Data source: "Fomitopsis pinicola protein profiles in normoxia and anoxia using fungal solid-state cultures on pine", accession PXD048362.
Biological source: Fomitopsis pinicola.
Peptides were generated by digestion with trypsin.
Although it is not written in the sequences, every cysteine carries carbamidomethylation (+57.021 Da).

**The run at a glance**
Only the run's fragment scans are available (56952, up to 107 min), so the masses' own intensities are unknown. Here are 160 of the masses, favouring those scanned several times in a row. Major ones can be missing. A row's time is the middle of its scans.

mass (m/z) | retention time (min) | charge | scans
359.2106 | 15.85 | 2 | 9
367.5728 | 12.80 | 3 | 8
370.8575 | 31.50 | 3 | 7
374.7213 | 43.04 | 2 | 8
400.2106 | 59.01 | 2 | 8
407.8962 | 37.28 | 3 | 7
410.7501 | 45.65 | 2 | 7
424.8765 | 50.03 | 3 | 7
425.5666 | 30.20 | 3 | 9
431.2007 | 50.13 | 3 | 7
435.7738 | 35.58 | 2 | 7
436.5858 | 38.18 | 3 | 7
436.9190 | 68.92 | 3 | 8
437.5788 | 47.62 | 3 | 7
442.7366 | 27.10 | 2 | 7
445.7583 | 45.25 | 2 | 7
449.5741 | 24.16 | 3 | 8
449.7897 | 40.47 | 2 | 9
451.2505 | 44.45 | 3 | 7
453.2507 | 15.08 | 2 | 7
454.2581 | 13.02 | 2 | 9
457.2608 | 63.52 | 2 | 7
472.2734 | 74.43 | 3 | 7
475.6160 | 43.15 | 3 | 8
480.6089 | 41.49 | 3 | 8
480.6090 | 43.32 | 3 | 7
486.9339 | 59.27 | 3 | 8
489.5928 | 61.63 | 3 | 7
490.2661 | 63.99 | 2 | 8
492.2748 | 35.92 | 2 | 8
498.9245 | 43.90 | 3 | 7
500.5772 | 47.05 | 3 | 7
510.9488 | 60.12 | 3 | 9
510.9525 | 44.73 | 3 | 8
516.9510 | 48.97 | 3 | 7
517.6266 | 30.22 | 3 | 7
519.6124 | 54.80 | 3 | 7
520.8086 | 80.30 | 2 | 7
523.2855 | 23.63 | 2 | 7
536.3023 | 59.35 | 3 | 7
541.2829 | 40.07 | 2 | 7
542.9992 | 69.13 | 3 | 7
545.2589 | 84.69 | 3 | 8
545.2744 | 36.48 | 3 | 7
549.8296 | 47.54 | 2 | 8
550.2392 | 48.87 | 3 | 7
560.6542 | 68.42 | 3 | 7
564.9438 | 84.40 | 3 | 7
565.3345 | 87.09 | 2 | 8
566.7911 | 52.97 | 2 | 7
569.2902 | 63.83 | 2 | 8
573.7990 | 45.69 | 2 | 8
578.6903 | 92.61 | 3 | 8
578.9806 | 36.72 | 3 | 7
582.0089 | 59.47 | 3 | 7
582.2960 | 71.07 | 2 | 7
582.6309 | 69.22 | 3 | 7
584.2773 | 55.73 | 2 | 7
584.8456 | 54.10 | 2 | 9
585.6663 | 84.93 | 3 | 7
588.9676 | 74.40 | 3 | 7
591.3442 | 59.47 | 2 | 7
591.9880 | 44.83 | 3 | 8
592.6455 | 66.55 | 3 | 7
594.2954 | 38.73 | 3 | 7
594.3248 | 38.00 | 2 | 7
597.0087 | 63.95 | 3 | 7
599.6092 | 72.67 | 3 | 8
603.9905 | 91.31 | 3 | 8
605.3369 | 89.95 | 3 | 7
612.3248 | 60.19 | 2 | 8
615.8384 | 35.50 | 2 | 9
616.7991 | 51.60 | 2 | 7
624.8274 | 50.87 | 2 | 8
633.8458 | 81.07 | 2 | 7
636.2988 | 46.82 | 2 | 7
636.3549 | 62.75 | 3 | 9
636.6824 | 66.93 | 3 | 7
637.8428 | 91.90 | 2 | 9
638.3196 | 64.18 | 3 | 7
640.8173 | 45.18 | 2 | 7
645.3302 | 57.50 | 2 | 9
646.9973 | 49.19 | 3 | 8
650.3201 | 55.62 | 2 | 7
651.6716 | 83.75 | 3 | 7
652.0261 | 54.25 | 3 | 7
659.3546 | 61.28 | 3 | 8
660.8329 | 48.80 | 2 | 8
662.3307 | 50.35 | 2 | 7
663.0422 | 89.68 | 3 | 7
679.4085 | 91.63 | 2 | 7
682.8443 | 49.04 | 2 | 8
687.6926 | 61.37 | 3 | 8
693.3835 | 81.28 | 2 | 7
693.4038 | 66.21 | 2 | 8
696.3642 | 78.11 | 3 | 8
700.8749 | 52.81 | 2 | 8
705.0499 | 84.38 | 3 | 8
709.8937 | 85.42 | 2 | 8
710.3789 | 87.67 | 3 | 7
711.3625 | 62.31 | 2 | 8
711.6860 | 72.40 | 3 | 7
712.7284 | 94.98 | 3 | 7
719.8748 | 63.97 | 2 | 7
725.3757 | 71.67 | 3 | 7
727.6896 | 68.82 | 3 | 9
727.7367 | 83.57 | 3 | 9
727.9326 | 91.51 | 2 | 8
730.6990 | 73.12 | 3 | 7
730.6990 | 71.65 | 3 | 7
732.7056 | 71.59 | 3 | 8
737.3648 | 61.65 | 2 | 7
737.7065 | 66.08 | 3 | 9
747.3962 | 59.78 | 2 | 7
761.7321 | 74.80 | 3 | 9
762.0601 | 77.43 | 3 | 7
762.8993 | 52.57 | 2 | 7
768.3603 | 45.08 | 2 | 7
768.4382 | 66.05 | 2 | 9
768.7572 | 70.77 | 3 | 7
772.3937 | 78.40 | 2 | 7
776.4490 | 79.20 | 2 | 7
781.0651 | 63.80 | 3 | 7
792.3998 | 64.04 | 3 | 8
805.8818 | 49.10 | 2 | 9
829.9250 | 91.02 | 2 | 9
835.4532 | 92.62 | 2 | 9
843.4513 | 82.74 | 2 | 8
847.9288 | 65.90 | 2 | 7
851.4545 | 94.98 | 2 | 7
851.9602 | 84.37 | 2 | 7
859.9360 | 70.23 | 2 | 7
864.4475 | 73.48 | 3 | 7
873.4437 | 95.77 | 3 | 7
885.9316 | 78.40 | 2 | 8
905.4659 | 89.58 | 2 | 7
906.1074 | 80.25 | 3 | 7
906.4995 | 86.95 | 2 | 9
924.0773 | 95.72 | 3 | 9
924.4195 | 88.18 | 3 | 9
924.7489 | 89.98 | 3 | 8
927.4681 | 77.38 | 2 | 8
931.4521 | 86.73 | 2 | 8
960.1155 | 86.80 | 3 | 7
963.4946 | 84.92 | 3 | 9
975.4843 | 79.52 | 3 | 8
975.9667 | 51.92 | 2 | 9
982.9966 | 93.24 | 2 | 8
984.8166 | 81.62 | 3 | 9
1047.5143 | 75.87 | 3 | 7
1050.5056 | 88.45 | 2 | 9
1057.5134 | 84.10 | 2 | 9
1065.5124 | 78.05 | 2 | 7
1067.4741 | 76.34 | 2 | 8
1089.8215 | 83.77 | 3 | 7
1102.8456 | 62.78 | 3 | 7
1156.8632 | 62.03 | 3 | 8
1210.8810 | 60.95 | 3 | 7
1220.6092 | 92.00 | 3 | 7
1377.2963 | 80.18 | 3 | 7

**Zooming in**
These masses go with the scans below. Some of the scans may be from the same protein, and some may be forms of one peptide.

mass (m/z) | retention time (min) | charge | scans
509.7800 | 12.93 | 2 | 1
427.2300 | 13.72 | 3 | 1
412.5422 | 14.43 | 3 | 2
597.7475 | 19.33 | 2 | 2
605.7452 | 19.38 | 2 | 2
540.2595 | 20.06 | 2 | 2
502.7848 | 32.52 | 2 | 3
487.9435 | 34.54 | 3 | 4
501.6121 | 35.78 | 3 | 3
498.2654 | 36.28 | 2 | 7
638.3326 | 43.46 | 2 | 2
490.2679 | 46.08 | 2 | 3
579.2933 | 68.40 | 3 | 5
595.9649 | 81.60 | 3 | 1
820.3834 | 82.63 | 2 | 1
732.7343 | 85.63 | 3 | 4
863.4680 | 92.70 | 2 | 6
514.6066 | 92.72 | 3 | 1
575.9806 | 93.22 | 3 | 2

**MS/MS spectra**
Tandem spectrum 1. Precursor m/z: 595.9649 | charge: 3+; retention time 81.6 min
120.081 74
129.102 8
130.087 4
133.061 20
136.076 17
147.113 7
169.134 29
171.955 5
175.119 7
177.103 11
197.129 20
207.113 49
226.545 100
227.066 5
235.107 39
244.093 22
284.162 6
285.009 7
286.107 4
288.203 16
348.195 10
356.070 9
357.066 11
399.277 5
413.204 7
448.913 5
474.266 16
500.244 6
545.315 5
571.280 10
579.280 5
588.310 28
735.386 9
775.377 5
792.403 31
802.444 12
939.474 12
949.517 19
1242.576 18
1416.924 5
Peak assignments:
- 120.08: imm. F
- 136.08: imm. Y
- 169.13: int. PV-CO
- 175.12: y1
- 197.13: int. PV
- 207.11: a2
- 235.11: b2
- 284.16: int. PVS
- 288.20: y2
- 348.20: b3
- 413.20: int. PVSE
- 474.27: y4
- 571.28: y5-NH3
- 588.31: y5
- 735.39: y6
- 775.38: y7-NH3
- 792.40: y7
- 939.47: y8
- 1242.58: y11
Top hit: AYLPVSESFGFNGELR
Reliability: 99%
From: Elongation factor 2 (FOMPIDRAFT_1023239, S8E972, Fomitopsis schrenkii)

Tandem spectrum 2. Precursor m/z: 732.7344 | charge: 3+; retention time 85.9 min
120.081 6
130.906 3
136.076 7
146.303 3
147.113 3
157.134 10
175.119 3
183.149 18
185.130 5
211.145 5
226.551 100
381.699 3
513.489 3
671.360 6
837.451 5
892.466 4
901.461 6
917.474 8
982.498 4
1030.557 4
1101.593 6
Peak assignments:
- 157.13: a2
- 175.12: y1
- 185.13: b2
- 901.46: y16^2+
- 917.47: y8
- 982.50: b9
- 1030.56: y9
- 1101.59: y10
Top hit: ALPIEEELSLAIENGKINSR
Reliability: 90%
From: Elongation factor 2 (FOMPIDRAFT_1023239, S8E972, Fomitopsis schrenkii)

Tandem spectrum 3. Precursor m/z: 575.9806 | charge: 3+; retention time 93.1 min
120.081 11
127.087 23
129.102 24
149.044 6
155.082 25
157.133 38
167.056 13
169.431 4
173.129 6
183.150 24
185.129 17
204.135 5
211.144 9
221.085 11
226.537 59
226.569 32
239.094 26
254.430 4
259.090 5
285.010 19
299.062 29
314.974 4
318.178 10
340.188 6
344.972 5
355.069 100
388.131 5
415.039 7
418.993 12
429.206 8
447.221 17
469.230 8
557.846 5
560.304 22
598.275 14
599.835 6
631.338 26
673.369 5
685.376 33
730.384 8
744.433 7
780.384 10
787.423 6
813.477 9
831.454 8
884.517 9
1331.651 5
Compared with scan 2, the neutral mass is about 470.26 Da lighter. Recurring here: scan 2's b2. Shifted by that mass: scan 2's y8 to 447.22 (y4 here), y9 to 560.30 (y5 here), y10 to 631.34 (y6 here).
Peak assignments:
- 129.10: y1-H2O
- 157.13: a2
- 185.13: b2
- 204.14: y2
- 318.18: y3
- 340.19: int. PIE
- 429.21: y4-H2O
- 447.22: y4
- 469.23: int. PIEE
- 560.30: y5
- 598.28: int. PIEEE
- 631.34: y6
- 744.43: y7
- 831.45: y8
- 1331.65: y12
Top hit: ALPIEEELSLAIENGK
Reliability: 99%
From: Elongation factor 2 (FOMPIDRAFT_1023239, S8E972, Fomitopsis schrenkii)

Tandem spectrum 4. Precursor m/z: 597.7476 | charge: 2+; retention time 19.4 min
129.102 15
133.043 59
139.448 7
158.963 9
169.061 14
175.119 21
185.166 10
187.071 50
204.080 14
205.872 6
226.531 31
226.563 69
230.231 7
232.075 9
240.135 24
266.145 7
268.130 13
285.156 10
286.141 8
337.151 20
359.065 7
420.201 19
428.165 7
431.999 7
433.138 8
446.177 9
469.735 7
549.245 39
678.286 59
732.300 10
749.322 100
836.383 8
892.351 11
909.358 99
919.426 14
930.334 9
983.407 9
Peak assignments:
- 133.04: imm. C(cam)
- 169.06: b2-H2O
- 175.12: y1
- 187.07: b2
- 204.08: int. CA-CO
- 232.08: int. CA
- 268.13: b3-H2O
- 286.14: b3
- 420.20: y3
- 428.17: b4-H2O
- 446.18: b4
- 549.25: y4
- 678.29: y5
- 732.30: y6-NH3
- 749.32: y6
- 909.36: y7
Top hit: EGVCAEENMR
Reliability: 99%
From: Elongation factor 2 (FOMPIDRAFT_1023239, S8E972, Fomitopsis schrenkii)

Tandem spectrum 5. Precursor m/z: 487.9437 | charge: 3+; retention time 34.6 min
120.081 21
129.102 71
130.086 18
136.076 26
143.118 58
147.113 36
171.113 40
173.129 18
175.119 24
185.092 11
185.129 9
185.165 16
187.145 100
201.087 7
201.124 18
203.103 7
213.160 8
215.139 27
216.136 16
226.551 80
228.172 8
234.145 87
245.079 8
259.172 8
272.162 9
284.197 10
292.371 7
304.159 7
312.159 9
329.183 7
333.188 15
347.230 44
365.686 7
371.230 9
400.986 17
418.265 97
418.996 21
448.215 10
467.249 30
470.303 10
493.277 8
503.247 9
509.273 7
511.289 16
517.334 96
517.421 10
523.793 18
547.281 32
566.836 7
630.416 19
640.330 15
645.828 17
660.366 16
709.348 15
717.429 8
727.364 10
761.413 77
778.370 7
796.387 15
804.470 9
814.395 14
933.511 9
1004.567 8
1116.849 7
Peak assignments:
- 129.10: y1-H2O
- 130.09: y1-NH3
- 147.11: y1
- 201.12: y4-NH3^2+
- 203.10: a2
- 216.14: y2-H2O
- 234.15: y2
- 259.17: y5^2+
- 272.16: int. ALS
- 284.20: int. IVA
- 312.16: b3-H2O
- 329.18: int. KAE
- 347.23: y3
- 371.23: int. SIVA
- 418.27: y4
- 511.29: b5-H2O
- 517.33: y5
- 566.84: y11^2+
- 630.42: y6
- 640.33: b6-H2O
- 727.36: b7-H2O
- 804.47: y8
- 814.40: b8-H2O
- 933.51: y9
- 1004.57: y10
Top hit: ETVKAESSIVALSK
Reliability: 99%
From: Elongation factor 2 (FOMPIDRAFT_1023239, S8E972, Fomitopsis schrenkii)

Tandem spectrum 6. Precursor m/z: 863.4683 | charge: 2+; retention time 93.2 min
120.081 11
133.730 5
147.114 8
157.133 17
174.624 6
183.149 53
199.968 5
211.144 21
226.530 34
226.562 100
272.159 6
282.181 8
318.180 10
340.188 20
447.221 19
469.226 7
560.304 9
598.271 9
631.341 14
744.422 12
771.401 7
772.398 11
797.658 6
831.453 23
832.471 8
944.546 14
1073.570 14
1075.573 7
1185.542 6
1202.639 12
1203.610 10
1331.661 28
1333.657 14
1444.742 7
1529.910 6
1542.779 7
Same neutral mass as scan 3, at another charge and at about the same time. Recurring here: scan 3's y3, y4, y5, y6, y7, y8 and y12.
Peak assignments:
- 147.11: y1
- 157.13: a2
- 272.16: int. SLA
- 282.18: b3
- 318.18: y3
- 340.19: int. PIE
- 447.22: y4
- 469.23: int. PIEE
- 560.30: y5
- 598.27: int. PIEEE
- 631.34: y6
- 744.42: y7
- 771.40: y14^2+
- 831.45: y8
- 944.55: y9
- 1073.57: y10
- 1202.64: y11
- 1331.66: y12
- 1444.74: y13
Top hit: ALPIEEELSLAIENGK
Reliability: 99%
From: Elongation factor 2 (FOMPIDRAFT_1023239, S8E972, Fomitopsis schrenkii)

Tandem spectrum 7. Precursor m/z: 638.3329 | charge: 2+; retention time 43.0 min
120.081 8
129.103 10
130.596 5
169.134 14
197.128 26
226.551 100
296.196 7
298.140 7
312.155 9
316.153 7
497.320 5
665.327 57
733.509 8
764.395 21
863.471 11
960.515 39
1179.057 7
Peak assignments:
- 169.13: int. PV-CO
- 197.13: int. PV
- 296.20: int. PVV
- 298.14: b3-H2O
- 312.16: int. DPV
- 316.15: b3
- 665.33: y5
- 764.40: y6
- 863.47: y7
- 960.52: y8
Top hit: ISDPVVPYRET
Reliability: 90%
From: Elongation factor 2 (FOMPIDRAFT_1023239, S8E972, Fomitopsis schrenkii)

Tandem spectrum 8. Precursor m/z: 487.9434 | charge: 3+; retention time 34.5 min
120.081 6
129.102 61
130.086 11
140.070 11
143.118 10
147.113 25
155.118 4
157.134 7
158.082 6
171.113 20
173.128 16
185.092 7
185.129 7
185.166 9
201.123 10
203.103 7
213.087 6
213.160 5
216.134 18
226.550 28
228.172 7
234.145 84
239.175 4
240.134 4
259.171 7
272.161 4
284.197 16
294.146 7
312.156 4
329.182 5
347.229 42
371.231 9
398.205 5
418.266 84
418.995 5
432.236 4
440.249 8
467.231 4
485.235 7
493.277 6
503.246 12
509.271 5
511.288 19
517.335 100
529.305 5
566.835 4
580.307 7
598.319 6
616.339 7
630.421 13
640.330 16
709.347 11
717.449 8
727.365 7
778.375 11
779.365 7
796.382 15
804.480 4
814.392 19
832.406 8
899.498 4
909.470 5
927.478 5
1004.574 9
The same precursor as scan 5 and at about the same time. Recurring here: that scan's y2, y3, y4, y5, y5^2+, y6, y8 and y11^2+.
Peak assignments:
- 129.10: y1-H2O
- 130.09: y1-NH3
- 143.12: int. VA-CO
- 147.11: y1
- 157.13: int. AL-CO
- 171.11: int. VA
- 185.13: int. AL
- 185.17: int. IV-CO
- 201.12: y4-NH3^2+
- 203.10: a2
- 213.09: b2-H2O
- 213.16: int. IV
- 216.13: y2-H2O
- 228.17: int. VK
- 234.15: y2
- 259.17: y5^2+
- 272.16: int. ALS
- 284.20: int. IVA
- 312.16: b3-H2O
- 329.18: int. KAE
- 347.23: y3
- 371.23: int. SIVA
- 418.27: y4
- 440.25: b4-H2O
- 511.29: b5-H2O
- 517.34: y5
- 566.84: y11^2+
- 630.42: y6
- 640.33: b6-H2O
- 717.45: y7
- 727.37: b7-H2O
- 804.48: y8
- 814.39: b8-H2O
- 832.41: b8
- 927.48: b9-H2O
Top hit: ETVKAESSIVALSK
Reliability: 99%
From: Elongation factor 2 (FOMPIDRAFT_1023239, S8E972, Fomitopsis schrenkii)

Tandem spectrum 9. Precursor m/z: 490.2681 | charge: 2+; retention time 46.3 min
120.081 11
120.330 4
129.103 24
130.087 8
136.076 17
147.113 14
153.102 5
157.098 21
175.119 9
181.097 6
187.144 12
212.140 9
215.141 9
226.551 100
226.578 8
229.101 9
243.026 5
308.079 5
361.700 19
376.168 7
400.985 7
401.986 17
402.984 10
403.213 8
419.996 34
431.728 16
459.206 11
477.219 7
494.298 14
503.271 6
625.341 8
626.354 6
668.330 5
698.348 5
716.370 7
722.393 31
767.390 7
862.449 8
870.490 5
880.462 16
Peak assignments:
- 120.08: imm. F
- 129.10: a2
- 130.09: y1-NH3
- 147.11: y1
- 157.10: b2
- 361.70: y6^2+
- 376.17: int. PMF
- 431.73: y8-H2O^2+
- 477.22: int. TPMF
- 494.30: y4
- 625.34: y5
- 722.39: y6
- 862.45: y8-H2O
- 880.46: y8
Top hit: VGTPMFTVK
Reliability: 99%
From: Elongation factor 2 (FOMPIDRAFT_1023239, S8E972, Fomitopsis schrenkii)

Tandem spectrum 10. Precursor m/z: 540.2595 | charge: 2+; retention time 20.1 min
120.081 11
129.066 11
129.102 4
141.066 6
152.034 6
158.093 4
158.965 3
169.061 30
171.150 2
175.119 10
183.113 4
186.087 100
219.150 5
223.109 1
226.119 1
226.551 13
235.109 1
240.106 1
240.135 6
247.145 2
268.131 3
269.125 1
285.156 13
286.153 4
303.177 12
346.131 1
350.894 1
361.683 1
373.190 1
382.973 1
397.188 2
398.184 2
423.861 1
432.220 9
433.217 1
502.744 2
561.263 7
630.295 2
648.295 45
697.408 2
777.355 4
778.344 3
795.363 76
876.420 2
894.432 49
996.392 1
Peak assignments:
- 120.08: imm. F
- 158.09: a2
- 169.06: b2-NH3
- 175.12: y1
- 186.09: b2
- 219.15: int. VF-CO
- 235.11: int. FS
- 247.15: int. VF
- 268.13: b3-NH3
- 285.16: b3
- 286.15: y2-NH3
- 303.18: y2
- 398.18: y6^2+
- 432.22: b4
- 502.74: y8-H2O^2+
- 561.26: y4
- 648.30: b6
- 778.34: y6-NH3
- 795.36: y6
- 876.42: y7-H2O
- 894.43: y7
Top hit: GQVFSEEQR
Reliability: 99%
From: Elongation factor 2 (FOMPIDRAFT_1023239, S8E972, Fomitopsis schrenkii)

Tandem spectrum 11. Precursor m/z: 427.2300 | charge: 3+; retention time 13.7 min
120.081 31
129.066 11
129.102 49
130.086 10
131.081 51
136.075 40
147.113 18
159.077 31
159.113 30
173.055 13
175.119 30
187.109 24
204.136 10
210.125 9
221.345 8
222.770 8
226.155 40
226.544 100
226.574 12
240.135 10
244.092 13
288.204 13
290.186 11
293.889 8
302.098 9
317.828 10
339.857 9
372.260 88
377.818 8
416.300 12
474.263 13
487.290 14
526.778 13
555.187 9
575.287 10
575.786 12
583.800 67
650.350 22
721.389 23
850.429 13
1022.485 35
Peak assignments:
- 136.08: imm. Y
- 175.12: y1
- 210.13: b2-H2O
- 288.20: y2
- 290.19: y4^2+
- 416.30: y3
- 474.26: y7-H2O^2+
- 526.78: y8^2+
- 575.29: y9-NH3^2+
- 575.79: y9-NH3^2+ isotope
- 583.80: y9^2+
Top hit: INSRDDYKIR
Reliability: 99%
From: Elongation factor 2 (FOMPIDRAFT_1023239, S8E972, Fomitopsis schrenkii)
Probably mixed in: VSAGDEAYDPKK/3 at m/z 427.21, with y1 147.11, b2 187.11, y3 372.26, y4 487.29, y5 650.35, y6 721.39, y7 850.43, y9 1022.49

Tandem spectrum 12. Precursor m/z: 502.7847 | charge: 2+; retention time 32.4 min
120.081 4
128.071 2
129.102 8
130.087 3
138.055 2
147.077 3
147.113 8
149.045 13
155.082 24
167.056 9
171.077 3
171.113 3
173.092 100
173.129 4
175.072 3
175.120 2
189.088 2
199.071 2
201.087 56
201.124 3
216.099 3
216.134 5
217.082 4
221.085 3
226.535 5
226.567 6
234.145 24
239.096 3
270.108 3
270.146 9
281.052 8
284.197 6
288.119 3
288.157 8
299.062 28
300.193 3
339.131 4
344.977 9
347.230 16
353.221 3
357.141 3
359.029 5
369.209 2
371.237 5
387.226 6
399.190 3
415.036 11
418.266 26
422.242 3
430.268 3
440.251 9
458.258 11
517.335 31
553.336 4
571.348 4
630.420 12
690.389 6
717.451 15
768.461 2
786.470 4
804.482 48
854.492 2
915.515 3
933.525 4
Against scan 8, this peptide measures about 457.25 Da lighter. The peaks in common include that scan's y1, y2, y3, y4, y5, y6, y7 and y8.
Peak assignments:
- 129.10: y1-H2O
- 130.09: y1-NH3
- 147.08: int. SS-CO
- 147.11: y1
- 171.11: int. VA
- 173.09: a2
- 173.13: int. SI-CO
- 175.07: int. SS
- 189.09: int. ES-CO
- 199.07: int. ES-H2O
- 201.09: b2
- 201.12: int. SI
- 216.13: y2-H2O
- 217.08: int. ES
- 234.15: y2
- 270.11: b3-H2O
- 270.15: int. SSI-H2O
- 284.20: int. IVA
- 288.12: b3
- 288.16: int. SSI
- 300.19: int. SIV
- 347.23: y3
- 357.14: b4-H2O
- 387.23: int. SSIV
- 418.27: y4
- 458.26: y9-H2O^2+
- 517.34: y5
- 630.42: y6
- 717.45: y7
- 786.47: y8-H2O
- 804.48: y8
- 915.52: y9-H2O
- 933.53: y9
Top hit: AESSIVALSK
Reliability: 99%
From: Elongation factor 2 (FOMPIDRAFT_1023239, S8E972, Fomitopsis schrenkii)

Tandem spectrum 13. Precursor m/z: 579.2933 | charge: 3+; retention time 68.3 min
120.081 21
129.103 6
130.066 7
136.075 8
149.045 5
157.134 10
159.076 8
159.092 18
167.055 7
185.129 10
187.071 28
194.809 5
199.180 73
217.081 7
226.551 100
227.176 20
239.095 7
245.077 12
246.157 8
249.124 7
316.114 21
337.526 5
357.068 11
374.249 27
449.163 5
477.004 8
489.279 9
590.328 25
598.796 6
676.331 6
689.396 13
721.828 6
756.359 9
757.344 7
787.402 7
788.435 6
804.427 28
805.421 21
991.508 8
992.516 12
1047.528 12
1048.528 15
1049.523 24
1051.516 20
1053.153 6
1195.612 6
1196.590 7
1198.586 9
Peak assignments:
- 120.08: imm. F
- 129.10: y1-H2O
- 159.09: imm. W
- 199.18: a2
- 227.18: b2
- 316.11: int. ADE
- 374.25: y3
- 489.28: y4
- 590.33: y5
- 689.40: y6
- 787.40: y7-NH3
- 804.43: y7
- 1047.53: y9
- 1048.53: y9 isotope
Top hit: ILADEFGWDVTDARK
Reliability: 99%
From: Elongation factor 2 (FOMPIDRAFT_1023239, S8E972, Fomitopsis schrenkii)

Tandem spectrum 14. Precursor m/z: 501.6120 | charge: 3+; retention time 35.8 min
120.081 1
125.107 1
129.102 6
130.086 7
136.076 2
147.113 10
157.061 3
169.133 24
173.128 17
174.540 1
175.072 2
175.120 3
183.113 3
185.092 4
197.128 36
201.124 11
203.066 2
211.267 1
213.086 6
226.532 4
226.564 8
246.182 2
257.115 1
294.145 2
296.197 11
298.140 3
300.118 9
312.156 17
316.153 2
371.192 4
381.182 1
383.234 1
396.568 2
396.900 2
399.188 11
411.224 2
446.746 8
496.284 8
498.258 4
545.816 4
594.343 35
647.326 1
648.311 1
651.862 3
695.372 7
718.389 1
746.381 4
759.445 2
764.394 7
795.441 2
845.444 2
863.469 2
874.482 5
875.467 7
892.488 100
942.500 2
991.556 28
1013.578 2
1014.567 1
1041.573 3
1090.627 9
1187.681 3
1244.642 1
Compared with scan 7, this peptide measures about 227.16 Da heavier. Recurring here: that scan's b3. Moved by the same mass: that scan's y5 to 892.49 (y7 here), y6 to 991.56 (y8 here), y7 to 1090.63 (y9 here), y8 to 1187.68 (y10 here).
Peak assignments:
- 129.10: y1-H2O
- 130.09: y1-NH3
- 136.08: imm. Y
- 147.11: y1
- 169.13: int. PV-CO
- 173.13: a2
- 175.07: int. SD-CO
- 183.11: b2-H2O
- 185.09: int. DP-CO
- 197.13: int. PV
- 201.12: b2
- 203.07: int. SD
- 213.09: int. DP
- 246.18: y2
- 296.20: int. PVV
- 298.14: b3-H2O
- 300.12: int. SDP
- 312.16: int. DPV
- 316.15: b3
- 399.19: int. SDPV
- 411.22: int. DPVV
- 446.75: y7^2+
- 496.28: y8^2+
- 545.82: y9^2+
- 594.34: y10^2+
- 651.86: y11^2+
- 695.37: y12^2+
- 746.38: int. PYRETV
- 795.44: y6
- 874.48: y7-H2O
- 875.47: y7-NH3
- 892.49: y7
- 991.56: y8
- 1090.63: y9
- 1187.68: y10
Top hit: ISDPVVPYRETVK
Reliability: 99%
From: Elongation factor 2 (FOMPIDRAFT_1023239, S8E972, Fomitopsis schrenkii)

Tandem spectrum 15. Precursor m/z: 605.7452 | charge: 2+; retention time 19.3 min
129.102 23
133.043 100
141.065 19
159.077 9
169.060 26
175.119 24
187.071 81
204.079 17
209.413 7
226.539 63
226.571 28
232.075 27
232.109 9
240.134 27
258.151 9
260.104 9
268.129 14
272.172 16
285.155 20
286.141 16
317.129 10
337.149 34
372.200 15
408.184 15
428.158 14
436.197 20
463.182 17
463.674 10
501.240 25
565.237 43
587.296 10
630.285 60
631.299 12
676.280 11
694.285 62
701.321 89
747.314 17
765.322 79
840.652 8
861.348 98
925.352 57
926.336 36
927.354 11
Against scan 4, this peptide measures about 16.00 Da heavier. Recurring here: scan 4's b2, b3 and y1. Moved by the same mass: scan 4's y3 to 436.20, y4 to 565.24, y5 to 694.29, y6 to 765.32, y7 to 925.35.
Peak assignments:
- 133.04: imm. C(cam)
- 159.08: a2
- 169.06: b2-H2O
- 175.12: y1
- 187.07: b2
- 268.13: b3-H2O
- 286.14: b3
- 317.13: int. GVC
- 372.20: y3-CH4SO
- 428.16: b4-H2O
- 436.20: y3
- 463.18: y7^2+
- 501.24: y4-CH4SO
- 565.24: y4
- 630.29: y5-CH4SO
- 676.28: y5-H2O
- 694.29: y5
- 701.32: y6-CH4SO
- 747.31: y6-H2O
- 765.32: y6
- 861.35: y7-CH4SO
- 925.35: y7
Top hit: EGVCAEENM[Oxidation]R
Reliability: 99%
From: Elongation factor 2 (FOMPIDRAFT_1023239, S8E972, Fomitopsis schrenkii)

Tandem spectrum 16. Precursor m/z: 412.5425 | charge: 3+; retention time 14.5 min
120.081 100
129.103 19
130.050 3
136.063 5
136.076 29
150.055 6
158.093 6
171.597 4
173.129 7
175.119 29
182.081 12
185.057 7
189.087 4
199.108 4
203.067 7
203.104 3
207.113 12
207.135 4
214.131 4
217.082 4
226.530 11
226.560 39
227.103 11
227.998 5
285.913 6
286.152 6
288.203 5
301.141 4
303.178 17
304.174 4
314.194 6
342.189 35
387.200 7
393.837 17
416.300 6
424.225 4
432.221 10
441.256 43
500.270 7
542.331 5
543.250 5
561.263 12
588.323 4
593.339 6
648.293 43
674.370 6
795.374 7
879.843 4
Relative to scan 10, this peptide measures about 156.10 Da heavier. Shared peaks include scan 10's y1, y2 and y4. Shifted by that mass: scan 10's b2 to 342.19 (b3 here), b3 to 441.26 (b4 here), b4 to 588.32 (b5 here).
Peak assignments:
- 120.08: imm. F
- 158.09: y1-NH3
- 171.60: b3^2+
- 175.12: y1
- 189.09: int. SE-CO
- 214.13: b2
- 217.08: int. SE
- 286.15: y2-NH3
- 303.18: y2
- 314.19: a3
- 342.19: b3
- 424.23: b4-NH3
- 432.22: y3
- 441.26: b4
- 543.25: y4-H2O
- 561.26: y4
- 588.32: b5
- 648.29: y5
Top hit: RGQVFSEEQR
Reliability: 99%
From: Elongation factor 2 (FOMPIDRAFT_1023239, S8E972, Fomitopsis schrenkii)

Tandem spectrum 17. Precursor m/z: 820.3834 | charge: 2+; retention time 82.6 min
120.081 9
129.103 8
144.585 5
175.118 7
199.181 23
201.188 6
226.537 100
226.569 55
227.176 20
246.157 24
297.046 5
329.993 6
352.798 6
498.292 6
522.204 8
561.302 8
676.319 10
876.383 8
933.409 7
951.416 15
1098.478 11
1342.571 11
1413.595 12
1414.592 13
Peak assignments:
- 120.08: imm. F
- 175.12: y1
- 199.18: a2
- 227.18: b2
- 246.16: y2
- 561.30: y5
- 676.32: y6
- 876.38: y7-H2O
- 933.41: y8-H2O
- 951.42: y8
- 1098.48: y9
- 1342.57: y11
- 1413.60: y12
- 1414.59: y12 isotope
Top hit: ILADEFGW[Dioxidation]DVTDAR
Reliability: 85%
From: Elongation factor 2 (FOMPIDRAFT_1023239, S8E972, Fomitopsis schrenkii)

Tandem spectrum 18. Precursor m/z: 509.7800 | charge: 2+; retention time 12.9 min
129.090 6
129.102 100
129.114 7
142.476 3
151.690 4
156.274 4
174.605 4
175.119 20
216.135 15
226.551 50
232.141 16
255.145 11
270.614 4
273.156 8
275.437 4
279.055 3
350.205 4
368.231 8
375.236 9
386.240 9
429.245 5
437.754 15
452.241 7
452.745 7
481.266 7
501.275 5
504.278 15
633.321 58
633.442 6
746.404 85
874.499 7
Peak assignments:
- 129.11: imm. R
- 175.12: y1
- 216.14: int. SK
- 255.15: b3-H2O
- 273.16: b3
- 368.23: b4-H2O
- 375.24: y3
- 386.24: b4
- 437.75: y7^2+
- 481.27: y8^2+
- 504.28: y4
- 633.32: y5
- 746.40: y6
- 874.50: y7
Top hit: GSKLEETVR
Reliability: 99%
From: Elongation factor 2 (FOMPIDRAFT_1023239, S8E972, Fomitopsis schrenkii)

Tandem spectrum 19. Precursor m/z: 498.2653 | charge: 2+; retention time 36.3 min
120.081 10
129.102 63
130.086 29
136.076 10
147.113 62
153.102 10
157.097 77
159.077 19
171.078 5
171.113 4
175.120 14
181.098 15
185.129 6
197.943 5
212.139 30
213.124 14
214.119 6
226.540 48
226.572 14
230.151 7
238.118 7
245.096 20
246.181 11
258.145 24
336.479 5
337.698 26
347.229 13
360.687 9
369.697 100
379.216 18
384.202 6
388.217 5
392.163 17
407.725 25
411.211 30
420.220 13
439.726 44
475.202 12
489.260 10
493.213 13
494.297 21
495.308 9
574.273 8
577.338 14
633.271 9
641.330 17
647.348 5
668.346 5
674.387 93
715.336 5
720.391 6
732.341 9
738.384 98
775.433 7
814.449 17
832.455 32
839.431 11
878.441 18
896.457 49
Against scan 9, the neutral mass is about 15.99 Da heavier. The peaks in common include that scan's b2, y1 and y4. Shifted by that mass, divided by the ion's charge: scan 9's y5 to 641.33, y6 to 738.38, y6^2+ to 369.70, y8 to 896.46.
Peak assignments:
- 120.08: imm. F
- 129.10: a2
- 130.09: y1-NH3
- 147.11: y1
- 157.10: b2
- 159.08: int. GT
- 230.15: a3
- 245.10: int. PM[Oxidation]
- 246.18: y2
- 258.15: b3
- 337.70: y6-CH4SO^2+
- 347.23: y3
- 360.69: y6-H2O^2+
- 369.70: y6^2+
- 392.16: int. PM[Oxidation]F
- 411.21: y7-H2O^2+
- 420.22: y7^2+
- 439.73: y8-H2O^2+
- 489.26: precursor-H2O^2+
- 493.21: int. TPM[Oxidation]F
- 494.30: y4
- 577.34: y5-CH4SO
- 641.33: y5
- 674.39: y6-CH4SO
- 732.34: b7-H2O
- 738.38: y6
- 775.43: y7-CH4SO
- 832.46: y8-CH4SO
- 839.43: y7
- 878.44: y8-H2O
- 896.46: y8
Top hit: VGTPM[Oxidation]FTVK
Reliability: 99%
From: Elongation factor 2 (FOMPIDRAFT_1023239, S8E972, Fomitopsis schrenkii)

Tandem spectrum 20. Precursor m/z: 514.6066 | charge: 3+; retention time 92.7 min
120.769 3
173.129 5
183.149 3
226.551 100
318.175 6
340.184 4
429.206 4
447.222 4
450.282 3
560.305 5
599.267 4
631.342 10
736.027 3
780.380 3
Compared with scan 3, this peptide measures about 184.12 Da lighter. Shared peaks include scan 3's y3, y4, y5 and y6.
Peak assignments:
- 183.15: a2
- 318.18: y3
- 340.18: b3
- 429.21: y4-H2O
- 447.22: y4
- 560.31: y5
- 631.34: y6
- 780.38: b7-H2O
Top hit: PIEEELSLAIENGK
Reliability: 90%
From: Elongation factor 2 (FOMPIDRAFT_1023239, S8E972, Fomitopsis schrenkii)

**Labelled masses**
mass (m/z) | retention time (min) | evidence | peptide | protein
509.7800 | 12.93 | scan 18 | GSKLEETVR | Elongation factor 2 (S8E972)
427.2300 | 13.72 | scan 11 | INSRDDYKIR | Elongation factor 2 (S8E972)
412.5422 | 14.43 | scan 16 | RGQVFSEEQR | Elongation factor 2 (S8E972)
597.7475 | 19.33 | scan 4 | EGVCAEENMR | Elongation factor 2 (S8E972)
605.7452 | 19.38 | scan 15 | EGVCAEENM[Oxidation]R | Elongation factor 2 (S8E972)
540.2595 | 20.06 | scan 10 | GQVFSEEQR | Elongation factor 2 (S8E972)
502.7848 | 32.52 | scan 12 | AESSIVALSK | Elongation factor 2 (S8E972)
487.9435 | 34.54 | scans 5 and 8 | ETVKAESSIVALSK | Elongation factor 2 (S8E972)
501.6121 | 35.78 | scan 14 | ISDPVVPYRETVK | Elongation factor 2 (S8E972)
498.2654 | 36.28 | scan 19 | VGTPM[Oxidation]FTVK | Elongation factor 2 (S8E972)
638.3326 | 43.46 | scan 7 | ISDPVVPYRET | Elongation factor 2 (S8E972)
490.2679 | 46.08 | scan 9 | VGTPMFTVK | Elongation factor 2 (S8E972)
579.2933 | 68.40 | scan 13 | ILADEFGWDVTDARK | Elongation factor 2 (S8E972)
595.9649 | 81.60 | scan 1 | AYLPVSESFGFNGELR | Elongation factor 2 (S8E972)
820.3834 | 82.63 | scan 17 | ILADEFGW[Dioxidation]DVTDAR | Elongation factor 2 (S8E972)
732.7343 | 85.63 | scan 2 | ALPIEEELSLAIENGKINSR | Elongation factor 2 (S8E972)
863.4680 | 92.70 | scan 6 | ALPIEEELSLAIENGK | Elongation factor 2 (S8E972)
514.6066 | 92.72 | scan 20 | PIEEELSLAIENGK | Elongation factor 2 (S8E972)
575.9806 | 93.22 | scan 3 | ALPIEEELSLAIENGK | Elongation factor 2 (S8E972)

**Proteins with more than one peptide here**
- Scans 1, 2, 3, 4, 5, 6, 7, 8, 9, 10, 11, 12, 13, 14, 15, 16, 17, 18, 19 and 20: 16 peptides of Elongation factor 2 (FOMPIDRAFT_1023239, S8E972, Fomitopsis schrenkii). These scans cover residues 556-578, 590-615, 618-632, 673-682, 751-785 and 812-820 of its 842 residues.